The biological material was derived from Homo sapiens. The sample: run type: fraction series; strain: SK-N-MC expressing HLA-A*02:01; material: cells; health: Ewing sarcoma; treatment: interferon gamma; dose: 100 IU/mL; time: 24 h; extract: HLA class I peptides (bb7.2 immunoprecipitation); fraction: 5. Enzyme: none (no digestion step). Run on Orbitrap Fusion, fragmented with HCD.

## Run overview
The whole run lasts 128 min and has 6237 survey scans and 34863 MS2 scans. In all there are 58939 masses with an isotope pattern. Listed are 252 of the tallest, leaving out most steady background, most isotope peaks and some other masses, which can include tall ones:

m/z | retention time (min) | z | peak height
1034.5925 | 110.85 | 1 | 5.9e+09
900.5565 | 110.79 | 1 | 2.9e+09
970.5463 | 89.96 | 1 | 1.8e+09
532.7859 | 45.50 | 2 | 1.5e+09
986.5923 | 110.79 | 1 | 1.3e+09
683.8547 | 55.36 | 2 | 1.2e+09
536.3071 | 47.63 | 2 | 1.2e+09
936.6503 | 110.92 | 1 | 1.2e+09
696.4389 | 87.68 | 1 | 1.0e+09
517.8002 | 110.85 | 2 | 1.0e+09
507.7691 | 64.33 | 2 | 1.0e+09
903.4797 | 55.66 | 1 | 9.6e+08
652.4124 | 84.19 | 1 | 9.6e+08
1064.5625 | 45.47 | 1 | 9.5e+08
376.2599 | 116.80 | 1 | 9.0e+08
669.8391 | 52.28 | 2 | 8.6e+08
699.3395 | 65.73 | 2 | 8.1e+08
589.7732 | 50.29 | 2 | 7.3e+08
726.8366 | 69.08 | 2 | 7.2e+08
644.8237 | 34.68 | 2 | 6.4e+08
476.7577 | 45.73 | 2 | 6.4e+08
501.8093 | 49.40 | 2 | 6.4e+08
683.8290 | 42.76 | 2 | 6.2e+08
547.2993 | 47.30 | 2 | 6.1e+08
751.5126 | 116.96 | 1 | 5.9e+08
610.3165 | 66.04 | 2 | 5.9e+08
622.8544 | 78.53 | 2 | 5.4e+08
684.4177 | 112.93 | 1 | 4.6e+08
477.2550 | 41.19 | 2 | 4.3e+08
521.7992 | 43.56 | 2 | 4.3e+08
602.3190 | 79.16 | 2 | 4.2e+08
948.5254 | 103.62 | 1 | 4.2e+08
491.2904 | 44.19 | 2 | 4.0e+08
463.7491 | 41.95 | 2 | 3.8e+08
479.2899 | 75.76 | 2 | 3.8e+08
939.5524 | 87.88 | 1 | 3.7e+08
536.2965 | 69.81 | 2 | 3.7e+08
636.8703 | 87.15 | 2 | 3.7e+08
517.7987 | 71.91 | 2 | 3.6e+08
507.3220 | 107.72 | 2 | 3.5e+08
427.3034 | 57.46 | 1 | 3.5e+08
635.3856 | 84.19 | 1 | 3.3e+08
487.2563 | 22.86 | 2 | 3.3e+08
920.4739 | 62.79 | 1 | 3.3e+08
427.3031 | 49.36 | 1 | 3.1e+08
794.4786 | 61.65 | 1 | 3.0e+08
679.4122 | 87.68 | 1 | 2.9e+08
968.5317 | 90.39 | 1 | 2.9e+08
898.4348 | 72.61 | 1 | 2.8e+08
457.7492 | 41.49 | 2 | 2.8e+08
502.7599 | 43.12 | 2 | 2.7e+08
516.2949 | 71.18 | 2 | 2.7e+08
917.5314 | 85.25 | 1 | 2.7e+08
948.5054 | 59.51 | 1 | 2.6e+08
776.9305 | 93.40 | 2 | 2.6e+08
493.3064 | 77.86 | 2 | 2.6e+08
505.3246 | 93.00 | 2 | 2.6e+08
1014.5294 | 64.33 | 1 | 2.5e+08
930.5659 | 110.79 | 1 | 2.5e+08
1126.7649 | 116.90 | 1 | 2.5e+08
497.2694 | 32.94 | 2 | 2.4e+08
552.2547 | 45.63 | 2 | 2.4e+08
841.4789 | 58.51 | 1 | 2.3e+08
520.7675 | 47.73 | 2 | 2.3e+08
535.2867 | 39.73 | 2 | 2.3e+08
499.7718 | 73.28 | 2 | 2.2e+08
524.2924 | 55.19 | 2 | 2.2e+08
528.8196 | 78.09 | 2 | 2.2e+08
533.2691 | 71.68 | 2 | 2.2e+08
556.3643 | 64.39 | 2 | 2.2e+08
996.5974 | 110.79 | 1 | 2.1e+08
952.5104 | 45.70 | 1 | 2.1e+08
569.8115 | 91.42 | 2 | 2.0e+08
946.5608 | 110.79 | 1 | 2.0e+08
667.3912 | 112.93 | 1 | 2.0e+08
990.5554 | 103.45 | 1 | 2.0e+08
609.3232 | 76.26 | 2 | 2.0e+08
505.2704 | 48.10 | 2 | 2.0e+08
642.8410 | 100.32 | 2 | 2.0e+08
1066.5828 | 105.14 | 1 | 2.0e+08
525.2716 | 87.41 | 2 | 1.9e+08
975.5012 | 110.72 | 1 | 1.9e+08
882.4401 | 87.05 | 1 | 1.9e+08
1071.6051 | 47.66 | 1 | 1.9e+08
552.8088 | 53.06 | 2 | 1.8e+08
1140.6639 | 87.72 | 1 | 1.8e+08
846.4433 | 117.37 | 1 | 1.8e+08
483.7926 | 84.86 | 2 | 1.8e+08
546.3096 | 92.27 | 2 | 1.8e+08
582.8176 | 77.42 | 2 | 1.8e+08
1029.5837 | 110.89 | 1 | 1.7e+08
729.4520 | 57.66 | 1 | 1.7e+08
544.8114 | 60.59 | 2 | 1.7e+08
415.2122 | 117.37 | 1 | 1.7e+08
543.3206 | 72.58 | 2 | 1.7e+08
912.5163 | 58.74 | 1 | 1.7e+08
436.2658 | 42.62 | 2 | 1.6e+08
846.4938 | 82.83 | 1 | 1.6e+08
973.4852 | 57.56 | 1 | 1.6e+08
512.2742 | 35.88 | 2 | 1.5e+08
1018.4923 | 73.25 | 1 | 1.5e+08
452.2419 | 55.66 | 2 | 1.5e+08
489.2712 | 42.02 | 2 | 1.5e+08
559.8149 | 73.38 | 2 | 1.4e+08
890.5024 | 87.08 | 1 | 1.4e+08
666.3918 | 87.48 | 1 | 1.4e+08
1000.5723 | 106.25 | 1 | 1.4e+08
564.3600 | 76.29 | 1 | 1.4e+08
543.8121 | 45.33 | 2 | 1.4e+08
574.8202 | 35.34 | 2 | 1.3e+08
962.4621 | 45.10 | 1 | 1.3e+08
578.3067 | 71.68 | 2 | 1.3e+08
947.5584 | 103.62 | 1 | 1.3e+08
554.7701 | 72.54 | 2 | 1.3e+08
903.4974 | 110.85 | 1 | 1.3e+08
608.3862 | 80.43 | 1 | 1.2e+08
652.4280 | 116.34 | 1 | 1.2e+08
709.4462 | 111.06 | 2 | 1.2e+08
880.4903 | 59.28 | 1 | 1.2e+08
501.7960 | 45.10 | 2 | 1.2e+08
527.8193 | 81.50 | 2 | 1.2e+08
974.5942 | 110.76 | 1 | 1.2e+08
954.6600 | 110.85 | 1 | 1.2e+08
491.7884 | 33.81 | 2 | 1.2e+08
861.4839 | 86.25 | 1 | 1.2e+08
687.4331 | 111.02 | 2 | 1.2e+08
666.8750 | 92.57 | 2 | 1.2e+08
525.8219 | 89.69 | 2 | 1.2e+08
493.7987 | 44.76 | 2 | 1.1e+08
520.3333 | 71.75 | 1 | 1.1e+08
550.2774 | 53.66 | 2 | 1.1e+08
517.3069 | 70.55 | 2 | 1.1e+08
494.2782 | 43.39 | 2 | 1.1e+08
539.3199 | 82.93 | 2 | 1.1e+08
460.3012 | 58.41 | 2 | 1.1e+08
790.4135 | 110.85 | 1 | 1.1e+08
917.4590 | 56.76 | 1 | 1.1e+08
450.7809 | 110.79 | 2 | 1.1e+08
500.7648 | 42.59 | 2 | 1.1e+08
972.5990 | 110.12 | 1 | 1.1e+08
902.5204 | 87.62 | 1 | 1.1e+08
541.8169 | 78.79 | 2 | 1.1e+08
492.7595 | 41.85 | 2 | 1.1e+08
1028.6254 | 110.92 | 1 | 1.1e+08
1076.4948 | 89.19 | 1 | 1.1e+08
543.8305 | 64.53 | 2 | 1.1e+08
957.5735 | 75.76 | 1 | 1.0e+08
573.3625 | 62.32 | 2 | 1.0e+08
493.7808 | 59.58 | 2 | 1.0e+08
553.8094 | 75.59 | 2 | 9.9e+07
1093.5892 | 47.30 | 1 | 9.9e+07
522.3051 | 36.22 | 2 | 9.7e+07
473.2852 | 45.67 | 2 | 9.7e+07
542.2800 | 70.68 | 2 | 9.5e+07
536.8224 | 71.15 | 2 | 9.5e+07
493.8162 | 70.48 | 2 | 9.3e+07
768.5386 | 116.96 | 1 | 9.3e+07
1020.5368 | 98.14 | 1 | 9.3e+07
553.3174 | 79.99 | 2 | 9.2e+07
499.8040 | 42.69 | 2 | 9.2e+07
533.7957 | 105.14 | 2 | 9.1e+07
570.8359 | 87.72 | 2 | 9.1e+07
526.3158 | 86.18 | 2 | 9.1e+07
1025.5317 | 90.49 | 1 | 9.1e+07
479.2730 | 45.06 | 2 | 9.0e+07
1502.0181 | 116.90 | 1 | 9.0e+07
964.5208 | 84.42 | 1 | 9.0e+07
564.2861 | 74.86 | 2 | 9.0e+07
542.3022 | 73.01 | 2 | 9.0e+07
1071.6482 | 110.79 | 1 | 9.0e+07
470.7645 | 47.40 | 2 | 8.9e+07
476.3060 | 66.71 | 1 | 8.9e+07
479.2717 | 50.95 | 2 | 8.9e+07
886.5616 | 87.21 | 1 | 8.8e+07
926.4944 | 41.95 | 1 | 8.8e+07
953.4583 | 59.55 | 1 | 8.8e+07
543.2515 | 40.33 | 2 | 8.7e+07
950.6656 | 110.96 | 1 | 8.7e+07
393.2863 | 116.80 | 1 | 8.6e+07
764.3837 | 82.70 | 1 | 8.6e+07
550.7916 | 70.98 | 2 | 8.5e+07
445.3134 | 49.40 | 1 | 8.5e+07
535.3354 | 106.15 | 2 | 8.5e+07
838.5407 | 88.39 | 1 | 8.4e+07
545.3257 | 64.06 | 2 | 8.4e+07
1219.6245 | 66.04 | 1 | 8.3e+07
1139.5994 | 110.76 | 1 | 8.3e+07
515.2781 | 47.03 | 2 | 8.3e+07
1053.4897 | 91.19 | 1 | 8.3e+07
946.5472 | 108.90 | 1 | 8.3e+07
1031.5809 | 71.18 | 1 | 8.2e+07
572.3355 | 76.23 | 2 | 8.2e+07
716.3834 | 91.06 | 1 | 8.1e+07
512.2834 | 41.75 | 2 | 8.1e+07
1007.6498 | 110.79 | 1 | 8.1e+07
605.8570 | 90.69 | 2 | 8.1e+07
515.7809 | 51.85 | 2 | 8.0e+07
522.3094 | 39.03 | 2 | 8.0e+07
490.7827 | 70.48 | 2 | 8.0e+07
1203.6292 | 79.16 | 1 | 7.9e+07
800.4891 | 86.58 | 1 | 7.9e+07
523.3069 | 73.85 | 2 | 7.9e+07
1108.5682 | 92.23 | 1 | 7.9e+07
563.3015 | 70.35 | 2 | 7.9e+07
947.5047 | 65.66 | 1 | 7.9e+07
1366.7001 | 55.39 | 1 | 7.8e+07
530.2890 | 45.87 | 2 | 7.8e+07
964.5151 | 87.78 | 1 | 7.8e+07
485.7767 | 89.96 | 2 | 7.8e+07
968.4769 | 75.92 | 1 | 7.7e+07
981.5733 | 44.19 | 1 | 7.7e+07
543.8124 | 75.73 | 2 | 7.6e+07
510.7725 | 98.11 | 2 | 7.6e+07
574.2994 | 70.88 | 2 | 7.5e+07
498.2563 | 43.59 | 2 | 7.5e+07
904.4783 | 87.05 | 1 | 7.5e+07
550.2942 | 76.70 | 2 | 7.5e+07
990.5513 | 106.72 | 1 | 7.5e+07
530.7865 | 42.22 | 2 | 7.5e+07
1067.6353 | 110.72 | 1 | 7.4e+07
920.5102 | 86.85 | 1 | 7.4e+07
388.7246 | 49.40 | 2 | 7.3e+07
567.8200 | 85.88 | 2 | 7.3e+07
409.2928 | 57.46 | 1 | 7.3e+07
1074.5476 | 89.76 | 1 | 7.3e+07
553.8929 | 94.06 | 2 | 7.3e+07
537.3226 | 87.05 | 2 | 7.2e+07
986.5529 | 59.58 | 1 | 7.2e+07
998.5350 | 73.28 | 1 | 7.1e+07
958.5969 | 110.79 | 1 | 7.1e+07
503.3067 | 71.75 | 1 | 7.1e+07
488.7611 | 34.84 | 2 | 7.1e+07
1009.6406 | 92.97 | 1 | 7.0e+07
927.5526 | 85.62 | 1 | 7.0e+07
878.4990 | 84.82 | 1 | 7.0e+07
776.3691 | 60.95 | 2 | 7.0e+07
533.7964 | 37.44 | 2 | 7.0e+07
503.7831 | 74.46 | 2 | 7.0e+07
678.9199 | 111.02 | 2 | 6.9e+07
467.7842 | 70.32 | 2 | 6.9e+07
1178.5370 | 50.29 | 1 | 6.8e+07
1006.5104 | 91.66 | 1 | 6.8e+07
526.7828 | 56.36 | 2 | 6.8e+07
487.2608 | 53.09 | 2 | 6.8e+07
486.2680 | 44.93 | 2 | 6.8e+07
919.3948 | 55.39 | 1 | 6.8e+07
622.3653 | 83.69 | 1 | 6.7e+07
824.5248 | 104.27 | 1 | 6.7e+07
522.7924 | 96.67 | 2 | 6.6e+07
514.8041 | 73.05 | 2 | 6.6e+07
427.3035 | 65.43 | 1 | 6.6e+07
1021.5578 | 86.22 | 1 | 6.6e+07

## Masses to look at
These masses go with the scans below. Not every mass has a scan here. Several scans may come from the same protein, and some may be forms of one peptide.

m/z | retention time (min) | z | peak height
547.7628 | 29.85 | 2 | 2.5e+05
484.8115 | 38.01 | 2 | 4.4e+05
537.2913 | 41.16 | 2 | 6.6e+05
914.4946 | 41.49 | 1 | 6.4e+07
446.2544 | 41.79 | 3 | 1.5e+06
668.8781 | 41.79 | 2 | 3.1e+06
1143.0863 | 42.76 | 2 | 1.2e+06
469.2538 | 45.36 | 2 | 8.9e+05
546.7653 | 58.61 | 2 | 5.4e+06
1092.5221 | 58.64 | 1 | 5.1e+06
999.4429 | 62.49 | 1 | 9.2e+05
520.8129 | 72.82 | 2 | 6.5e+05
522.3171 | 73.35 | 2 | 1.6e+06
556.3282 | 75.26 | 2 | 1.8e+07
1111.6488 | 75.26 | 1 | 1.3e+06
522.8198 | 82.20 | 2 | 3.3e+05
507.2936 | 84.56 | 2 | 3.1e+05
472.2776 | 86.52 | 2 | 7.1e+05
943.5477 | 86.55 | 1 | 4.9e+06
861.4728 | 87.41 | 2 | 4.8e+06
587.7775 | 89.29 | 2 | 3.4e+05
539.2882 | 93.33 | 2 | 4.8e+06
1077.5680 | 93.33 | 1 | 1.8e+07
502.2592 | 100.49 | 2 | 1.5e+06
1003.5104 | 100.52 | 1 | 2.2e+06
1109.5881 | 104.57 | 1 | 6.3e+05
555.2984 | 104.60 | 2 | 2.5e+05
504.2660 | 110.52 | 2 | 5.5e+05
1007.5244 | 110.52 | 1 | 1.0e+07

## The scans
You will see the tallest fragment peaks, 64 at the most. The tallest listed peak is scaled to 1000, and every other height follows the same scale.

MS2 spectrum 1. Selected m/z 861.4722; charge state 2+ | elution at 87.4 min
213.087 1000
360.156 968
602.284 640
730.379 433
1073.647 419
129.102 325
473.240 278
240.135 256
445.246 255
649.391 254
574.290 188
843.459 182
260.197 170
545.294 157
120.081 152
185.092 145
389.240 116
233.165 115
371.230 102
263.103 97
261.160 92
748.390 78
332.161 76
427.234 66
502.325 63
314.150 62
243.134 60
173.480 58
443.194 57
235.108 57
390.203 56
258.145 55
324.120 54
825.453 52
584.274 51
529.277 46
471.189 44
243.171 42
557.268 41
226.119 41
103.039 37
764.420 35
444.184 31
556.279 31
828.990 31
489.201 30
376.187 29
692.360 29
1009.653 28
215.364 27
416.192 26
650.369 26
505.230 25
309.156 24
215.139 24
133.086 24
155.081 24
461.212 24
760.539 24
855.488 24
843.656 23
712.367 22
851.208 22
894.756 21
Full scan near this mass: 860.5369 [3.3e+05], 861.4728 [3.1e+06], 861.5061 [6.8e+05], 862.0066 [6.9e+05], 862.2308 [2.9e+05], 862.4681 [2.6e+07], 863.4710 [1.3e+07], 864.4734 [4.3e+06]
Peak assignments: -
Best candidate: no confident match

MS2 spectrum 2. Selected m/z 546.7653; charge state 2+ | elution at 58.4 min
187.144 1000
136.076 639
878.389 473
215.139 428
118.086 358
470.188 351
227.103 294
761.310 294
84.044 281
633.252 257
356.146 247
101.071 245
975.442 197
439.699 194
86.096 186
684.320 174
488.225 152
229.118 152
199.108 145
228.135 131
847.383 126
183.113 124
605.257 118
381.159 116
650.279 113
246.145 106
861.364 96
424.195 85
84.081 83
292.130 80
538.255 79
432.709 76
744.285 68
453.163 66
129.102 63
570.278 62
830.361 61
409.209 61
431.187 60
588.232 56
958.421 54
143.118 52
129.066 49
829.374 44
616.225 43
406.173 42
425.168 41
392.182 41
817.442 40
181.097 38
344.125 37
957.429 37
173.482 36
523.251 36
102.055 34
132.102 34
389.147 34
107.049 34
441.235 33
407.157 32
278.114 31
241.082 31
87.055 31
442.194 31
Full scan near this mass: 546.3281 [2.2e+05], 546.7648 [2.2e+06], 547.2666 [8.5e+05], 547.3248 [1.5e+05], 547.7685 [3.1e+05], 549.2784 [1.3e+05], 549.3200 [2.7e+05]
Peak assignments: y1 +V (118.086) | y2 +Q (246.145) | y3 +Y (409.209) | y4 +N (523.251) | y7 +PEE (878.389) | b2 +TL (215.139) | b4 +PE (441.235) | b5 +E (570.278) | b6 +N (684.320) | b7 +Y (847.383) | b8 +Q (975.442) | y2-H2O (228.135) | y2-NH3 (229.118) | y3-NH3 (392.182) | y7-NH3 (861.364) | b7-H2O (829.374) | b7-NH3 (830.361) | b8-H2O (957.429) | b8-NH3 (958.421) | a2 (187.144) | parent-NH3^2 (538.255) | internal PE-CO (199.108) | internal PE (227.103) | internal NY (278.114) | internal YQ (292.130) | internal PEE (356.146) | internal ENY-H2O (389.147) | internal NYQ (406.173) | internal ENY (407.157) | internal PEEN (470.188) | internal PEENY (633.252) | internal PEENYQ (761.310) | imm(E-H2O) (84.044) | imm(L/I) (86.096) | imm(N) (87.055) | imm(Q) (101.071) | imm(E) (102.055) | imm(Y) (136.076)
Best candidate: TLPEENYQV
Posterior probability: 99%
Close rivals: none in contention

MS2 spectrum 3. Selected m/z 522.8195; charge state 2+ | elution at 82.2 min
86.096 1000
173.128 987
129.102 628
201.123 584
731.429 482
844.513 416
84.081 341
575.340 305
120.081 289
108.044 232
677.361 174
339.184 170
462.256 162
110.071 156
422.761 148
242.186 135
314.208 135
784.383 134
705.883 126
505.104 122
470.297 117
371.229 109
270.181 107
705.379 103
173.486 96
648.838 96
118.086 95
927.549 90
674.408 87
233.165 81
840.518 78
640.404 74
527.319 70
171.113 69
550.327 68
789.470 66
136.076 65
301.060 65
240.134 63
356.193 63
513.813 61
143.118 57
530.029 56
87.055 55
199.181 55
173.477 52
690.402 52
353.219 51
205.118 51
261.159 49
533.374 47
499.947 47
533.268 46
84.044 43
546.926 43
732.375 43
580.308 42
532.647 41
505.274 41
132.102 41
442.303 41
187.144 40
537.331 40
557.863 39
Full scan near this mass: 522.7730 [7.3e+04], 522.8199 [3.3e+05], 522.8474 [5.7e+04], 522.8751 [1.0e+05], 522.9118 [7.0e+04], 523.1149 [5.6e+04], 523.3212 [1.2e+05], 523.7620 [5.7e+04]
Peak assignments: y1 +V (118.086) | y2 +S (205.118) | y4 +KE (462.256) | y5 +L (575.340) | y6 +V (674.408) | y7 +G (731.429) | y8 +L (844.513) | y8^2 (422.761) | b2 +SL (201.123) | b3 +L (314.208) | b4 +G (371.229) | b5 +V (470.297) | b8 +LKE (840.518) | b9 +S (927.549) | b4-H2O (353.219) | a2 (173.128) | a5 (442.303) | parent-H2O^2 (513.813) | internal LG-CO (143.118) | internal LG (171.113) | internal LK (242.186) | internal LGV (270.181) | imm(E-H2O) (84.044) | imm(K-NH3) (84.081) | imm(L/I) (86.096)
Best candidate: SLLGVLKESV
Posterior probability: 99%
Close rivals: none in contention

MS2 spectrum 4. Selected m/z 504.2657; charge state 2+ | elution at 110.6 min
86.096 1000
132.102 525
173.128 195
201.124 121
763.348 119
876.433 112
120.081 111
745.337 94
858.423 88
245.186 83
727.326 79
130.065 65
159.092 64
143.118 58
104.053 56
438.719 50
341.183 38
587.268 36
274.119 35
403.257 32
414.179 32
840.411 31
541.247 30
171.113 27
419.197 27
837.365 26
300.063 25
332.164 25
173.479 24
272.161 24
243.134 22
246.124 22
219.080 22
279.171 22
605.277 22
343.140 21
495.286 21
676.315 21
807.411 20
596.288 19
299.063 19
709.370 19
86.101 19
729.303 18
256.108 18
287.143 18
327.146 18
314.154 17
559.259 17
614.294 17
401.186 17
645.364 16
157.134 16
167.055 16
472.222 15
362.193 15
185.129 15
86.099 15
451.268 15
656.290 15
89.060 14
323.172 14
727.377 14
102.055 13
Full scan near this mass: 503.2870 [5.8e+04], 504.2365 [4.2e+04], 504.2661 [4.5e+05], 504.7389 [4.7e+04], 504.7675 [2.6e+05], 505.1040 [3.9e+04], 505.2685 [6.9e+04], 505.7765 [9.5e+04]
Peak assignments: y1 +L (132.102) | y2 +I (245.186) | y4 +SA (403.257) | y7 +MSW (807.411) | b2 +SL (201.124) | b3 +M (332.164) | b4 +S (419.197) | b5 +W (605.277) | b7 +SA (763.348) | b8 +I (876.433) | b3-H2O (314.154) | b4-H2O (401.186) | b5-H2O (587.268) | b7-H2O (745.337) | b8-H2O (858.423) | a2 (173.128) | internal AI-CO (157.134) | internal AI (185.129) | internal MS (219.080) | internal SW-CO (246.124) | internal SW-H2O (256.108) | internal SAI (272.161) | internal SW (274.119) | imm(L/I) (86.096) | imm(M) (104.053) | imm(W) (159.092)
Best candidate: SLMSWSAIL
Posterior probability: 99%
Close rivals: none in contention

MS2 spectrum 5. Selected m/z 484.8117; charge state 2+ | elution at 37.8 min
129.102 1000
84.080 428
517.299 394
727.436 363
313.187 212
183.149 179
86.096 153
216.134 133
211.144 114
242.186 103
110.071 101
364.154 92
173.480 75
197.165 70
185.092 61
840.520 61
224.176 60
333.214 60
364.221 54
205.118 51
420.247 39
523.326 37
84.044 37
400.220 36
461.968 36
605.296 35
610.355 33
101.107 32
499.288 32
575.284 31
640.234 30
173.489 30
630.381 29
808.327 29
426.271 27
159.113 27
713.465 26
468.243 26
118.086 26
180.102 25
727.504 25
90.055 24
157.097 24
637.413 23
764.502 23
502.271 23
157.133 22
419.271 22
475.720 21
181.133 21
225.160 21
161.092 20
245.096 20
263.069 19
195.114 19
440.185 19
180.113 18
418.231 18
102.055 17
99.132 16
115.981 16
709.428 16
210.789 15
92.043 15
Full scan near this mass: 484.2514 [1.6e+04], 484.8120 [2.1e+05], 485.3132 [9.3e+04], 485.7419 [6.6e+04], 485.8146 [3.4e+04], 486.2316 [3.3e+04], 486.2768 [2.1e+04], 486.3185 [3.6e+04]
Peak assignments: y1 +V (118.086) | y2 +S (205.118) | y3 +K (333.214) | y4 +S (420.247) | y5 +P (517.299) | y6 +L (630.381) | y7 +P (727.436) | y7^2 (364.221) | y8 +L (840.520) | b2 +KL (242.186) | b7 (764.502) | b8^2 +S (426.271) | y5-H2O (499.288) | y7-H2O (709.428) | b2-H2O (224.176) | b2-NH3 (225.160) | a1 (101.107) | internal PSK (313.187) | internal PSKS (400.220) | internal PLPSK (523.326) | internal PLPSKS (610.355) | imm(K-NH3) (84.080) | imm(L/I) (86.096)
Best candidate: KLPLPSKSV
Posterior probability: 99%
Close rivals: none in contention

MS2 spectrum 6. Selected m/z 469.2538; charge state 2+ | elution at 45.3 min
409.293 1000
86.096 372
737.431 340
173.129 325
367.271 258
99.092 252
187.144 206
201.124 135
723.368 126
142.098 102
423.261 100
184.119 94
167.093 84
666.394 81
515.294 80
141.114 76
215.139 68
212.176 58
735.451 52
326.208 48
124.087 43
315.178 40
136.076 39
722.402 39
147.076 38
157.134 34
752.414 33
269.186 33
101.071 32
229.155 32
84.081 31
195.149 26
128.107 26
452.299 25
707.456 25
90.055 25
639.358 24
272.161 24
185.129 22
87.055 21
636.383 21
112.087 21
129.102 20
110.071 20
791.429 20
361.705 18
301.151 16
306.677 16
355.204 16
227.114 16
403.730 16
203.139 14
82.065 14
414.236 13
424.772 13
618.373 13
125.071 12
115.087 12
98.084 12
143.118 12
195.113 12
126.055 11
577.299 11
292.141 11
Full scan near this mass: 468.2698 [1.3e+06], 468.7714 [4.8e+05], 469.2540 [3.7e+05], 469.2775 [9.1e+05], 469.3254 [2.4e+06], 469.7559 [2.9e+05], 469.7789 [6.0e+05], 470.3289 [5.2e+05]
Peak assignments: y1 +A (90.055) | y2 +G (147.076) | y7 (723.368) | b2 +TL (215.139) | b3 +G (272.161) | b7 (791.429) | a2 (187.144) | imm(K-NH3) (84.081) | imm(L/I) (86.096) | imm(Y) (136.076)
Best candidate: TLGKDLYGA
Posterior probability: 90%
Close rivals: none in contention

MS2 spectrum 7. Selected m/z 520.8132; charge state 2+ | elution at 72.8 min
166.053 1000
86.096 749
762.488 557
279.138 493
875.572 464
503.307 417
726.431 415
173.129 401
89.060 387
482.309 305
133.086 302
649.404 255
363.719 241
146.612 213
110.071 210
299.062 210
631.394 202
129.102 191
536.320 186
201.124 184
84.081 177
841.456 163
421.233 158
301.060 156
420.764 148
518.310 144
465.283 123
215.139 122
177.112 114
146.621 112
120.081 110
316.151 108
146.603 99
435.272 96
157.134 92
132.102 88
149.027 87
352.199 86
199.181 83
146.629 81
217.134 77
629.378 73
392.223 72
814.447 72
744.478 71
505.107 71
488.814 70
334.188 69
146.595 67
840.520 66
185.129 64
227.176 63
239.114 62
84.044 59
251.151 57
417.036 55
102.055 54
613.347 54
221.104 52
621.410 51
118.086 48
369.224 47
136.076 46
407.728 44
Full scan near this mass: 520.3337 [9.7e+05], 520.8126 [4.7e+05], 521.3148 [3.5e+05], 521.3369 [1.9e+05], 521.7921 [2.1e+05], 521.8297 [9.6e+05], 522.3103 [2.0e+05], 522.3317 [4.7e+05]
Peak assignments: y1 +M(ox) (166.053) | y2 +L (279.138) | y3 +I (392.223) | b2 +AL (185.129) | b4 +IH (435.272) | b5 +T (536.320) | b6 +I (649.404) | b7 +I (762.488) | b8 +L (875.572) | y1-CH4SO (102.055) | y2-CH4SO (215.139) | b5-H2O (518.310) | b6-H2O (631.394) | b7-H2O (744.478) | a2 (157.134) | a6 (621.410) | parent-CH4SO^2 (488.814) | internal LI-CO (199.181) | internal HT-H2O (221.104) | internal LI (227.176) | internal HT (239.114) | internal IH (251.151) | internal IHT-H2O (334.188) | internal IHT (352.199) | internal LIHT (465.283) | imm(L/I) (86.096) | imm(H) (110.071)
Best candidate: ALIHTIILM(ox)
Posterior probability: 99%
Close rivals: none in contention
Likely interfering peptide: SLDPFPPRI (2+), giving y1 (132.102) | b2 (201.124) | b3 (316.151) | y4 (482.309) | y5 (629.378) | y6 (726.431) | y7 (841.456)

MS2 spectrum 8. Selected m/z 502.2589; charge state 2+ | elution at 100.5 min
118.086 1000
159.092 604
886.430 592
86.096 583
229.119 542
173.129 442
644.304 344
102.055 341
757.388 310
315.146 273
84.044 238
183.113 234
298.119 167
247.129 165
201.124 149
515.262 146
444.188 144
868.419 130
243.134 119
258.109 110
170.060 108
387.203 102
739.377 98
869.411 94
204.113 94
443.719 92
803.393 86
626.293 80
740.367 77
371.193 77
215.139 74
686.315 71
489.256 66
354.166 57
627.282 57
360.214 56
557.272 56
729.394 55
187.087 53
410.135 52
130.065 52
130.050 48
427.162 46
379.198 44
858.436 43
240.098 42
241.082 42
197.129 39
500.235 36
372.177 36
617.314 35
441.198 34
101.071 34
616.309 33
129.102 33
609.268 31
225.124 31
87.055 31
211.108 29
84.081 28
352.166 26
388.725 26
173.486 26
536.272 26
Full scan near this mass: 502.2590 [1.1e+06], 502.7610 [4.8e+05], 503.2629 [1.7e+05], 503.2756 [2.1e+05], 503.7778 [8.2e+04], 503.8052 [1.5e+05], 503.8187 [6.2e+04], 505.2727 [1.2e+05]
Peak assignments: y1 +V (118.086) | y2 +E (247.129) | y3 +L (360.214) | y4 +E (489.256) | y5 +Q (617.314) | y6 +W (803.393) | b2 +SL (201.124) | b3 +W (387.203) | b4 +Q (515.262) | b5 +E (644.304) | b6 +L (757.388) | b7 +E (886.430) | y2-H2O (229.119) | b2-H2O (183.113) | b5-H2O (626.293) | b5-NH3 (627.282) | b6-H2O (739.377) | b6-NH3 (740.367) | b7-H2O (868.419) | b7-NH3 (869.411) | a2 (173.129) | a5 (616.309) | a6 (729.394) | a7 (858.436) | internal EL-CO (215.139) | internal EL-H2O (225.124) | internal QE-H2O (240.098) | internal EL (243.134) | internal QE (258.109) | internal WQ (315.146) | internal ELE-H2O (354.166) | internal QEL (371.193) | internal ELE (372.177) | internal WQE (444.188) | internal QELE (500.235) | internal LWQE (557.272) | imm(E-H2O) (84.044) | imm(L/I) (86.096) | imm(Q) (101.071) | imm(E) (102.055) | imm(W) (159.092)
Best candidate: SLWQELEV
Posterior probability: 99%
Close rivals: none in contention

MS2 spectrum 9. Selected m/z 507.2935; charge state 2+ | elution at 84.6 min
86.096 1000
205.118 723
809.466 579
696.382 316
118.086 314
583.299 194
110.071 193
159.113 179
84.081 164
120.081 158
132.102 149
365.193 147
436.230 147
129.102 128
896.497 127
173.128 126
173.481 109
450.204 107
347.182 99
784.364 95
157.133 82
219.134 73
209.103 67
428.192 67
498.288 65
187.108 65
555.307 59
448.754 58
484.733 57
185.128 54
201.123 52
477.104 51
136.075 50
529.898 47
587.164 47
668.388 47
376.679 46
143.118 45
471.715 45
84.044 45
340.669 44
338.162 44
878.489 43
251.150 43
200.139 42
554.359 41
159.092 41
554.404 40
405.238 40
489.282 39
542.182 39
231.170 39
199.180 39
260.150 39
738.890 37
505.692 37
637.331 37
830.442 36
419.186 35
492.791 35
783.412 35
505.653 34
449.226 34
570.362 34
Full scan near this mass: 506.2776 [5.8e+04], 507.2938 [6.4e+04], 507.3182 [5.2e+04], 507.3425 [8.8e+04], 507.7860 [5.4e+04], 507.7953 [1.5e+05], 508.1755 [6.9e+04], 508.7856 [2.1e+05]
Peak assignments: y1 +V (118.086) | y2 +S (205.118) | b3 +NLH (365.193) | b4 +A (436.230) | b5 +F (583.299) | b6 +L (696.382) | b7 +I (809.466) | b7^2 (405.238) | b8 +S (896.497) | b8^2 (448.754) | y2-H2O (187.108) | b3-H2O (347.182) | b8-H2O (878.489) | a2 (200.139) | a5 (555.307) | a6 (668.388) | parent-H2O^2 (498.288) | internal IS-CO (173.128) | internal IS (201.123) | internal HA (209.103) | internal LH (251.150) | imm(L/I) (86.096) | imm(H) (110.071) | imm(F) (120.081)
Best candidate: NLHAFLISV
Posterior probability: 95%
Close rivals: none in contention

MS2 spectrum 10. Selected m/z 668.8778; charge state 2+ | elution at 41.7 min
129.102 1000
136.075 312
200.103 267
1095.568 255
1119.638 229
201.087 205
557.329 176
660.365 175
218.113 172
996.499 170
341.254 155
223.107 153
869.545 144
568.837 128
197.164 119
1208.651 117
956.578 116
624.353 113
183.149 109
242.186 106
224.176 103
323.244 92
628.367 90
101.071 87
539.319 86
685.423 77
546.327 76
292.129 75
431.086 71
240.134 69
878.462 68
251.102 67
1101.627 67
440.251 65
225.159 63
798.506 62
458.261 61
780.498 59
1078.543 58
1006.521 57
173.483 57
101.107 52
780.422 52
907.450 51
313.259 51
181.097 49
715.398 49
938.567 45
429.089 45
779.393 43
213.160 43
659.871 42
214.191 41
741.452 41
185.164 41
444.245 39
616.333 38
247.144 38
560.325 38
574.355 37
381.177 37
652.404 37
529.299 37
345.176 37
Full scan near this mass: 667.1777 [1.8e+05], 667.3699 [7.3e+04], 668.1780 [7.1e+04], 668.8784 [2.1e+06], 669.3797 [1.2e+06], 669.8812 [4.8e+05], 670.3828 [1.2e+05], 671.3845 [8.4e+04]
Peak assignments: y2 +QA (218.113) | y3 +Y (381.177) | y7 (780.422) | y9 +SE (996.499) | y10 +V (1095.568) | y11 +L (1208.651) | b2 +KL (242.186) | b3 +V (341.254) | b5 +SE (557.329) | b6 +K (685.423) | b7 +L (798.506) | b8 +A (869.545) | b9 +S (956.578) | b10 +Y (1119.638) | b10^2 (560.325) | b11^2 +Q (624.353) | y2-H2O (200.103) | y2-NH3 (201.087) | y10-NH3 (1078.543) | b2-H2O (224.176) | b2-NH3 (225.159) | b3-H2O (323.244) | b5-H2O (539.319) | b7-H2O (780.498) | b9-H2O (938.567) | b10-H2O (1101.627) | a1 (101.107) | a2 (214.191) | a3 (313.259) | parent-H2O^2 (659.871) | parent-NH3^2 (660.365) | internal LV-CO (185.164) | internal LV (213.160) | internal SY-CO (223.107) | internal SY (251.102) | internal YQ (292.129) | internal SEK (345.176) | internal VSEK (444.245) | internal SEKL (458.261) | imm(Q) (101.071) | imm(Y) (136.075)
Best candidate: KLVSEKLASYQA
Posterior probability: 99%
Close rivals: none in contention

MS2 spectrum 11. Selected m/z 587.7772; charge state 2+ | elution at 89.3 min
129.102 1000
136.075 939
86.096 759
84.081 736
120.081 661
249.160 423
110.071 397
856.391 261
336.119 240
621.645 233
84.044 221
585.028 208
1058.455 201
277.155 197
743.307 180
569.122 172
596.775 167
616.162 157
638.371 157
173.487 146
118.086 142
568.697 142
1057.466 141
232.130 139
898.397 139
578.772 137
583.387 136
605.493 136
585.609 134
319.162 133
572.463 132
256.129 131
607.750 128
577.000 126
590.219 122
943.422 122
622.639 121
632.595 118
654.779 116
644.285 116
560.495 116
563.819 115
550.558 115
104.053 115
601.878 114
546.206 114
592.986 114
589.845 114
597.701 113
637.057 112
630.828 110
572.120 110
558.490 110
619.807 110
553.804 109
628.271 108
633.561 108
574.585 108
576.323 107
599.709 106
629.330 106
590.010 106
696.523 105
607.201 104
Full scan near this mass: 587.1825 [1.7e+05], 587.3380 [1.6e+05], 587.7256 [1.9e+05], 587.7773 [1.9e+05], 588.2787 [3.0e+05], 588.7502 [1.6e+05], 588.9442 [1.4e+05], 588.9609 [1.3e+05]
Peak assignments: y1 +V (118.086) | y2 +N (232.130) | y3 +S (319.162) | y8 (898.397) | b2 +YI (277.155) | b6 (743.307) | b7 +L (856.391) | b8 +S (943.422) | b9 +N (1057.466) | a2 (249.160) | parent-H2O^2 (578.772) | internal YGD (336.119) | imm(L/I) (86.096) | imm(M) (104.053) | imm(Y) (136.075)
Best candidate: YIYGDMLSNV
Posterior probability: 99%
Close rivals: none in contention

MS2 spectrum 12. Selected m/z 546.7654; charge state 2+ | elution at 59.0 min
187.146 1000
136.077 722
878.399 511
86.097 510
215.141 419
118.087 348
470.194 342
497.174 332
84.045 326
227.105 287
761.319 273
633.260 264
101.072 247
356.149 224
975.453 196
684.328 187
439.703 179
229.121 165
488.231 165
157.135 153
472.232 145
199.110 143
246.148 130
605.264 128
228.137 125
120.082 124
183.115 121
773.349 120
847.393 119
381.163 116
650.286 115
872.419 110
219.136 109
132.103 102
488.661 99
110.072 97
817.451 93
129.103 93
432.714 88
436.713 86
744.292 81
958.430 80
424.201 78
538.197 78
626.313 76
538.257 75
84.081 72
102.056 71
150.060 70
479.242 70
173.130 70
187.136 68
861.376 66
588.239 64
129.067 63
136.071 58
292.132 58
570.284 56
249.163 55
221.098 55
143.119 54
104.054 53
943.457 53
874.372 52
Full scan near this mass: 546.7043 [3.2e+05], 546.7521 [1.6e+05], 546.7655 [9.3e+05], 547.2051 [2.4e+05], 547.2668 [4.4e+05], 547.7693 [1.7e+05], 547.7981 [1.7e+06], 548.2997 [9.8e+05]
Same precursor as scan 2. Shared peaks include scan 2's b2, b5, b6, b7, b8, y1, y2 and y7.
Peak assignments: y1 +V (118.087) | y2 +Q (246.148) | y7 (878.399) | b2 +TL (215.141) | b5 +PEE (570.284) | b6 +N (684.328) | b7 +Y (847.393) | b8 +Q (975.453) | y2-H2O (228.137) | y2-NH3 (229.121) | y7-NH3 (861.376) | b8-NH3 (958.430) | a2 (187.146) | parent-NH3^2 (538.257) | internal PE-CO (199.110) | internal PE (227.105) | internal YQ (292.132) | internal PEE (356.149) | internal PEEN (470.194) | internal PEENY (633.260) | internal PEENYQ (761.319) | imm(E-H2O) (84.045) | imm(L/I) (86.097) | imm(Q) (101.072) | imm(E) (102.056) | imm(Y) (136.077)
Best candidate: TLPEENYQV
Posterior probability: 99%
Close rivals: none in contention

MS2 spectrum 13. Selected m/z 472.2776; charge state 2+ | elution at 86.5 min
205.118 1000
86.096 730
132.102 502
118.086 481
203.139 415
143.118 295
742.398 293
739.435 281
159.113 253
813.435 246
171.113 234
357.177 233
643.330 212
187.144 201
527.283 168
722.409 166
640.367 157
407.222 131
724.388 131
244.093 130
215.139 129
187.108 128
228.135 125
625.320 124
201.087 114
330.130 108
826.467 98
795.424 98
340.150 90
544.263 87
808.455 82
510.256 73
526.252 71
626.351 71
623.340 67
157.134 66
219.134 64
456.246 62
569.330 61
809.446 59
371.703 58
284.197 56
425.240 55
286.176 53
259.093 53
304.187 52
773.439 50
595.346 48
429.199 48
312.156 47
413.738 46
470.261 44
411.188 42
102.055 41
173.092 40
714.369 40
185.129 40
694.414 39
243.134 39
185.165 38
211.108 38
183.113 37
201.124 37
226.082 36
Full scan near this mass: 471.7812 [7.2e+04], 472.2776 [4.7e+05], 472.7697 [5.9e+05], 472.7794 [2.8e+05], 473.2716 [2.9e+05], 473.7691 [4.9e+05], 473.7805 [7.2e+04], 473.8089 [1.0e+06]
Peak assignments: y1 +V (118.086) | y2 +S (205.118) | y3 +V (304.187) | y7 (773.439) | b2 +AV (171.113) | b3 +L (284.197) | b5 +NE (527.283) | b6 +L (640.367) | b7 +V (739.435) | b8 +S (826.467) | y2-H2O (187.108) | y3-H2O (286.176) | y6-NH3 (643.330) | b5-NH3 (510.256) | b6-NH3 (623.340) | b7-NH3 (722.409) | b8-H2O (808.455) | b8-NH3 (809.446) | a2 (143.118) | internal EL-CO (215.139) | internal NE-H2O (226.082) | internal LN (228.135) | internal EL (243.134) | internal NE (244.093) | internal LNE (357.177) | internal VLNE (456.246) | internal LNEL (470.261) | imm(L/I) (86.096) | imm(E) (102.055)
Best candidate: AVLNELVSV
Posterior probability: 99%
Close rivals: none in contention

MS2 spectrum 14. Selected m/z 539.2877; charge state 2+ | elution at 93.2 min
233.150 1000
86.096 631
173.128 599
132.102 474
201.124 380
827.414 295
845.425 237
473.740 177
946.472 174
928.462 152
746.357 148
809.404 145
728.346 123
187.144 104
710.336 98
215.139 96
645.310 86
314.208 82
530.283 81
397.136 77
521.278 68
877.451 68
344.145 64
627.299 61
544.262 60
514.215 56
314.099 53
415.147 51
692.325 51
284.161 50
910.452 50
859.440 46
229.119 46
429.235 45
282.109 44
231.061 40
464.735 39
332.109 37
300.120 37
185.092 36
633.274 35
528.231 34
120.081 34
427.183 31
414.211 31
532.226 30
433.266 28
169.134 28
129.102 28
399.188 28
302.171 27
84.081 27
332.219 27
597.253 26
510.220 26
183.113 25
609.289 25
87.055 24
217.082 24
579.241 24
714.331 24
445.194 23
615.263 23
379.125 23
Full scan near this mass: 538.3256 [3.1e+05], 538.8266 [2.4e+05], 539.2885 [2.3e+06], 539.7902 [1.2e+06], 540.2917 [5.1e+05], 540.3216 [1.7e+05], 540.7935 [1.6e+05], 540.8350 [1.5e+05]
Peak assignments: y1 +L (132.102) | y2 +T (233.150) | y3 +V (332.219) | y4 +T (433.266) | y8 (877.451) | b2 +SL (201.124) | b3 +L (314.208) | b4 +D (429.235) | b5 +D (544.262) | b6 +T (645.310) | b7 +T (746.357) | b8 +V (845.425) | b9 +T (946.472) | y2-H2O (215.139) | y8-H2O (859.440) | b2-H2O (183.113) | b6-H2O (627.299) | b7-H2O (728.346) | b8-H2O (827.414) | b9-H2O (928.462) | a2 (173.128) | parent-H2O^2 (530.283) | internal DT (217.082) | internal LD (229.119) | internal DD (231.061) | internal TTV-H2O (284.161) | internal TTV (302.171) | internal DDT-H2O (314.099) | internal DDT (332.109) | internal LDD (344.145) | internal LDDT (445.194) | imm(L/I) (86.096)
Best candidate: SLLDDTTVTL
Posterior probability: 99%
Close rivals: none in contention

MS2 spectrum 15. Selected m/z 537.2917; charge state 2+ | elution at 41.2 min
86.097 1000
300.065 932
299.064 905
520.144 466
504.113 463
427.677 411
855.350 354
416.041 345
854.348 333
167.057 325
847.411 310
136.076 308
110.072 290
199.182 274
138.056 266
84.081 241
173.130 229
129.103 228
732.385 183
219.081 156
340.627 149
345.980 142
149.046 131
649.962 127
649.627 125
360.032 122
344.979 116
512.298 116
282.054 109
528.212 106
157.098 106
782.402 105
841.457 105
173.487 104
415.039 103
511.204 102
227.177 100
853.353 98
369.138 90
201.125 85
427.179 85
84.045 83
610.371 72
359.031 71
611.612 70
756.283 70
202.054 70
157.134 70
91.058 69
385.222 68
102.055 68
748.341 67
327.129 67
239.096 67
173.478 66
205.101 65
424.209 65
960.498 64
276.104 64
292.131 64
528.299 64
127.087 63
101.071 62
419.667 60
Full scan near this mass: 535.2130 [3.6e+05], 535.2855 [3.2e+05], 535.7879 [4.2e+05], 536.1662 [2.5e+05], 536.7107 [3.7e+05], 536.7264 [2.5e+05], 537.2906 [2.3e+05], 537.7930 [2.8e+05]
Peak assignments: y4 (512.298) | y6 +GY (732.385) | y7 +D (847.411) | y7^2 (424.209) | y8 +L (960.498) | b2 +LL (227.177) | a2 (199.182) | imm(L/I) (86.097) | imm(H) (110.072) | imm(Y) (136.076)
Best candidate: LLDGYTHRV
Posterior probability: 98%
Close rivals: none in contention

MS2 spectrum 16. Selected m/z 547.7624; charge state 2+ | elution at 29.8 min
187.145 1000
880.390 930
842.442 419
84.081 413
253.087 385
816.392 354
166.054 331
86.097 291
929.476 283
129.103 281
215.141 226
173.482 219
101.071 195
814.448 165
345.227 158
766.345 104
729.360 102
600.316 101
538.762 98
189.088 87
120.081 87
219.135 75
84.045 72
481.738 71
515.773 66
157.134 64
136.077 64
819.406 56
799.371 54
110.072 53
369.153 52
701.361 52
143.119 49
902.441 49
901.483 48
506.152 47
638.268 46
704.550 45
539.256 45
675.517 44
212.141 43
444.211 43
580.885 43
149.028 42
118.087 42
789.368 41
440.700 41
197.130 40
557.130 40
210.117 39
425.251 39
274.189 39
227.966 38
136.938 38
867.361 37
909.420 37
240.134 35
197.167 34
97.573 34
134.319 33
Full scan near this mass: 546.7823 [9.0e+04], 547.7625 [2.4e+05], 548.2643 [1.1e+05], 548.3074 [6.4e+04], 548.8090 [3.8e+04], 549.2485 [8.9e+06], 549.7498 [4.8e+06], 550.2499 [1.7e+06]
Peak assignments: y1 +M(ox) (166.054) | y2 +S (253.087) | y6 (766.345) | y7 +N (880.390) | y7^2 (440.700) | b2 +TL (215.141) | b4 +ND (444.211) | b5 +R (600.316) | b6 +E (729.360) | b7 +I (842.442) | b8 +S (929.476) | y2-CH4SO (189.088) | y7-CH4SO (816.392) | b2-H2O (197.130) | a2 (187.145) | a6 (701.361) | a7 (814.448) | a8 (901.483) | parent-H2O^2 (538.762) | parent-NH3^2 (539.256) | imm(E-H2O) (84.045) | imm(L/I) (86.097)
Best candidate: TLNDREISM(ox)
Posterior probability: 99%
Close rivals: none in contention

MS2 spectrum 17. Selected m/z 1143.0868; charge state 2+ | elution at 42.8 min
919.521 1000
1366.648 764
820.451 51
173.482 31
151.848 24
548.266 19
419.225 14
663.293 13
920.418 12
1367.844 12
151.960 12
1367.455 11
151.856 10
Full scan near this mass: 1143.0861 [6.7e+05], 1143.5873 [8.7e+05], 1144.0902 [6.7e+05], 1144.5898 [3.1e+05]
Peak assignments: -
Best candidate: unknown

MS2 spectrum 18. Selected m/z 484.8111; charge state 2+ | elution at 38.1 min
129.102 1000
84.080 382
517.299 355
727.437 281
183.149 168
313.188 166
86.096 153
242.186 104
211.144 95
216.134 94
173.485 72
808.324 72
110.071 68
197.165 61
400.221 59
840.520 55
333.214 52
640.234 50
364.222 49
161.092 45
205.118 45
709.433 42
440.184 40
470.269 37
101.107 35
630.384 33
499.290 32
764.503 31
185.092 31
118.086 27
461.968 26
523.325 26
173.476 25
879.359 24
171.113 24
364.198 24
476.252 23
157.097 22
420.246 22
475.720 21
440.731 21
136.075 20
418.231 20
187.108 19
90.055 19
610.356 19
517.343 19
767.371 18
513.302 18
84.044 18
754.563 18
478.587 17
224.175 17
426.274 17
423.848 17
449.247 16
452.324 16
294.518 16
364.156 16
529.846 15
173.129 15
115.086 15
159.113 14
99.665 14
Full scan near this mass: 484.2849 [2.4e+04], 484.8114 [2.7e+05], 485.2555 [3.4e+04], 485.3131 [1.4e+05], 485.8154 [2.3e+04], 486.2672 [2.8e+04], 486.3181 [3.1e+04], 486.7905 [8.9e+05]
Same precursor as scan 5 and at about the same time. The peaks in common include that scan's y2, y3, y4, y5, y6, y7, y7^2 and y8.
Peak assignments: y1 +V (118.086) | y2 +S (205.118) | y3 +K (333.214) | y4 +S (420.246) | y5 +P (517.299) | y6 +L (630.384) | y7 +P (727.437) | y7^2 (364.222) | y8 +L (840.520) | b2 +KL (242.186) | b4 +PL (452.324) | b7 +PSK (764.503) | b8^2 +S (426.274) | y2-H2O (187.108) | y5-H2O (499.290) | b2-H2O (224.175) | a1 (101.107) | internal PSK (313.188) | internal PSKS (400.221) | internal PLPSK (523.325) | internal PLPSKS (610.356) | imm(K-NH3) (84.080) | imm(L/I) (86.096)
Best candidate: KLPLPSKSV
Posterior probability: 99%
Close rivals: none in contention

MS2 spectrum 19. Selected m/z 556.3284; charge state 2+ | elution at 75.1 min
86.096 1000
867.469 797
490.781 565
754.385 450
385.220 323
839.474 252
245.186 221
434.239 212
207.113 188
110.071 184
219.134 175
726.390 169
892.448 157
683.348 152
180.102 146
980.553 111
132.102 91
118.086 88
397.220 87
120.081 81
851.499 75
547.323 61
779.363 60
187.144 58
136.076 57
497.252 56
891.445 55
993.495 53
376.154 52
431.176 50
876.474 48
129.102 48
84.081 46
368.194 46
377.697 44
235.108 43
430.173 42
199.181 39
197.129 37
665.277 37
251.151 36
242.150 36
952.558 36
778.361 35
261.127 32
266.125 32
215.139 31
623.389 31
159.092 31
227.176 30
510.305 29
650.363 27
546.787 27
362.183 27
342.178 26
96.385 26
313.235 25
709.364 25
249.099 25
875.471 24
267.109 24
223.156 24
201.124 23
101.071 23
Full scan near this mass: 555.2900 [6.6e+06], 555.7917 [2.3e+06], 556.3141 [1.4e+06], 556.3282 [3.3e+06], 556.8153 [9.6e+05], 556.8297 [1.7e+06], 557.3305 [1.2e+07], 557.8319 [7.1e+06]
Peak assignments: y1 +L (132.102) | y2 +L (245.186) | b3 +RLD (385.220) | b7 (683.348) | b7^2 (342.178) | b8 +A (754.385) | b8^2 (377.697) | b9 +L (867.469) | b9^2 (434.239) | b10 +L (980.553) | b10^2 (490.781) | y2-H2O (227.176) | b3-NH3 (368.194) | a8 (726.390) | a9 (839.474) | a10 (952.558) | parent-H2O^2 (547.323) | internal GAL (242.150) | imm(L/I) (86.096)
Best candidate: RLDPSGGALLL
Posterior probability: 99%
Close rivals: none in contention
Likely interfering peptide: LM(ox)DLLIHQL (2+), giving b2 (261.127) | b3 (376.154) | y3 (397.220) | y4 (510.305) | y5 (623.389) | y7 (851.499)

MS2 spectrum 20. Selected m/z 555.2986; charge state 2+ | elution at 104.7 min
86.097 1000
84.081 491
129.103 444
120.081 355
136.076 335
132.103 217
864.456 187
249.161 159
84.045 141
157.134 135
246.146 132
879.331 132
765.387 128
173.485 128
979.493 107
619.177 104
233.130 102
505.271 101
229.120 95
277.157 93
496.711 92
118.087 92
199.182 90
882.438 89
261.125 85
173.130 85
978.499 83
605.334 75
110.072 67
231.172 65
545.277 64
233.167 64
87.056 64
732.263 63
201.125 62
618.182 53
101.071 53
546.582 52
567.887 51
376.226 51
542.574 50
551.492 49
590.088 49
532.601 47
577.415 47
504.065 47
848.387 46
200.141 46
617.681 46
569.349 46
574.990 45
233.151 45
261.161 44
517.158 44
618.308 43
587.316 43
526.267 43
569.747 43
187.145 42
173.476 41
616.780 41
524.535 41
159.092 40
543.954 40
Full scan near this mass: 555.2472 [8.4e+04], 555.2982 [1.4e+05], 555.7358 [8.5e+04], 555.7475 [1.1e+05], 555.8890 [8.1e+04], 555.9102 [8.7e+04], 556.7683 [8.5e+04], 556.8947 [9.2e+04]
Peak assignments: y1 +L (132.103) | y2 +N (246.146) | y5 +PYV (605.334) | b2 +YL (277.157) | b4 +LD (505.271) | b6 +PY (765.387) | b7 +V (864.456) | b8 +N (978.499) | y2-NH3 (229.120) | a2 (249.161) | imm(L/I) (86.097) | imm(N) (87.056) | imm(Y) (136.076)
Best candidate: YLLDPYVNL
Posterior probability: 99%
Close rivals: none in contention

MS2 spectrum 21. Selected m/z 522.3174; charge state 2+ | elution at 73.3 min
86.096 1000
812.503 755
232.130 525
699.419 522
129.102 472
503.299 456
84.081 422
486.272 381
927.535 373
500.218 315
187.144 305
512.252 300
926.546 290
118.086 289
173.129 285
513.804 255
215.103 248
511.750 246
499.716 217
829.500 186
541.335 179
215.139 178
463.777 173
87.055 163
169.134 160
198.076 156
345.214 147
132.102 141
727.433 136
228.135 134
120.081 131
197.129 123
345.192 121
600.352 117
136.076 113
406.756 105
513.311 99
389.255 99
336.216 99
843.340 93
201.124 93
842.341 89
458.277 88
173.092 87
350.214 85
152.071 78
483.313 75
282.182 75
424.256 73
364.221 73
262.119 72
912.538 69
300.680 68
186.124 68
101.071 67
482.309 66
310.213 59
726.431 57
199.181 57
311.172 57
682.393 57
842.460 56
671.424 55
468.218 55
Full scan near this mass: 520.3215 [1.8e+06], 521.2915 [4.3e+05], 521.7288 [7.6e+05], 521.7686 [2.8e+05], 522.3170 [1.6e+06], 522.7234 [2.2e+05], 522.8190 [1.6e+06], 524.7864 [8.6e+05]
Peak assignments: y1 +V (118.086) | y2 +N (232.130) | y3 +L (345.214) | y5 +PV (541.335) | b3 +KIF (389.255) | b4 +N (503.299) | b5 +P (600.352) | b5^2 (300.680) | b6 +V (699.419) | b6^2 (350.214) | b7 +L (812.503) | b7^2 (406.756) | b8 +N (926.546) | b8^2 (463.777) | y2-NH3 (215.103) | b4-NH3 (486.272) | b6-NH3 (682.393) | a6 (671.424) | parent-H2O^2 (513.311) | parent-NH3^2 (513.804) | internal PV-CO (169.134) | internal PV (197.129) | internal LN (228.135) | internal FN (262.119) | internal PVL (310.213) | internal NPV (311.172) | internal NPVL (424.256) | imm(K-NH3) (84.081) | imm(L/I) (86.096) | imm(N) (87.055) | imm(F) (120.081)
Best candidate: KIFNPVLNV
Posterior probability: 99%
Close rivals: none in contention

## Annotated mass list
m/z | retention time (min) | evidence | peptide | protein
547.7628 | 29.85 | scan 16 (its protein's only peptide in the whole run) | TLNDREISM(ox) | RASA1 (rests on one peptide)
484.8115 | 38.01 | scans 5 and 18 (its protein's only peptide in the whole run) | KLPLPSKSV | TSC1 (rests on one peptide)
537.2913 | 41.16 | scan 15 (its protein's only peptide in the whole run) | LLDGYTHRV | KREMEN1 (rests on one peptide)
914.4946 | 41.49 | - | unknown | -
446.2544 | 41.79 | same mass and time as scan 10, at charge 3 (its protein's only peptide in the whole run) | KLVSEKLASYQA | MYC (rests on one peptide)
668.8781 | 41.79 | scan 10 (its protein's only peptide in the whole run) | KLVSEKLASYQA | MYC (rests on one peptide)
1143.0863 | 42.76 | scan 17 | unknown | -
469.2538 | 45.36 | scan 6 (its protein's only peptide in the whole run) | TLGKDLYGA | UTP23 (rests on one peptide)
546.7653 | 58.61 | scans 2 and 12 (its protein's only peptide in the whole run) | TLPEENYQV | ARHGAP1 (rests on one peptide)
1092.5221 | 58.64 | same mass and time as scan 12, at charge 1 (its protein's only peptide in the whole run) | TLPEENYQV | ARHGAP1 (rests on one peptide)
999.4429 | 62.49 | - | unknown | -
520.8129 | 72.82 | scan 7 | ALIHTIILM(ox) | LRRC8D
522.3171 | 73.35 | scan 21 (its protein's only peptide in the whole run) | KIFNPVLNV | ZNF518A (rests on one peptide)
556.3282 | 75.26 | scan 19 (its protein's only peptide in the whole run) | RLDPSGGALLL | CYP2U1 (rests on one peptide)
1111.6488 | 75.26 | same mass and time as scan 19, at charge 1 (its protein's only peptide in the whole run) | RLDPSGGALLL | CYP2U1 (rests on one peptide)
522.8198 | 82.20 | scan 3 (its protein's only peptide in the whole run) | SLLGVLKESV | DOP1B (rests on one peptide)
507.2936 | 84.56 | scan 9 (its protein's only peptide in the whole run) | NLHAFLISV | FBXL18 (rests on one peptide)
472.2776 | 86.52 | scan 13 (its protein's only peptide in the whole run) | AVLNELVSV | FIS1 (rests on one peptide)
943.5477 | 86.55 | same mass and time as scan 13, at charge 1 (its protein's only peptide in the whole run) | AVLNELVSV | FIS1 (rests on one peptide)
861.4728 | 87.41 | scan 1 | unknown | -
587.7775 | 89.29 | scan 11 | YIYGDMLSNV | TAP2
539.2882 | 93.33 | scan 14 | SLLDDTTVTL | TBCK
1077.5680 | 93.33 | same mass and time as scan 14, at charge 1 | SLLDDTTVTL | TBCK
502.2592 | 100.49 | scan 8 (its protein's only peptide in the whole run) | SLWQELEV | NHLRC2 (rests on one peptide)
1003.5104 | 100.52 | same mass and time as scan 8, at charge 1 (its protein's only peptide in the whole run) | SLWQELEV | NHLRC2 (rests on one peptide)
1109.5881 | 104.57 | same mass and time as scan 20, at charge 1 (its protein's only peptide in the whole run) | YLLDPYVNL | FHIP2A (rests on one peptide)
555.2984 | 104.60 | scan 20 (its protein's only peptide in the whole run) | YLLDPYVNL | FHIP2A (rests on one peptide)
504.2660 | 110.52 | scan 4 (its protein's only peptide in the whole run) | SLMSWSAIL | IFI6 (rests on one peptide)
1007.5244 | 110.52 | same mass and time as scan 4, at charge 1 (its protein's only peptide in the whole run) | SLMSWSAIL | IFI6 (rests on one peptide)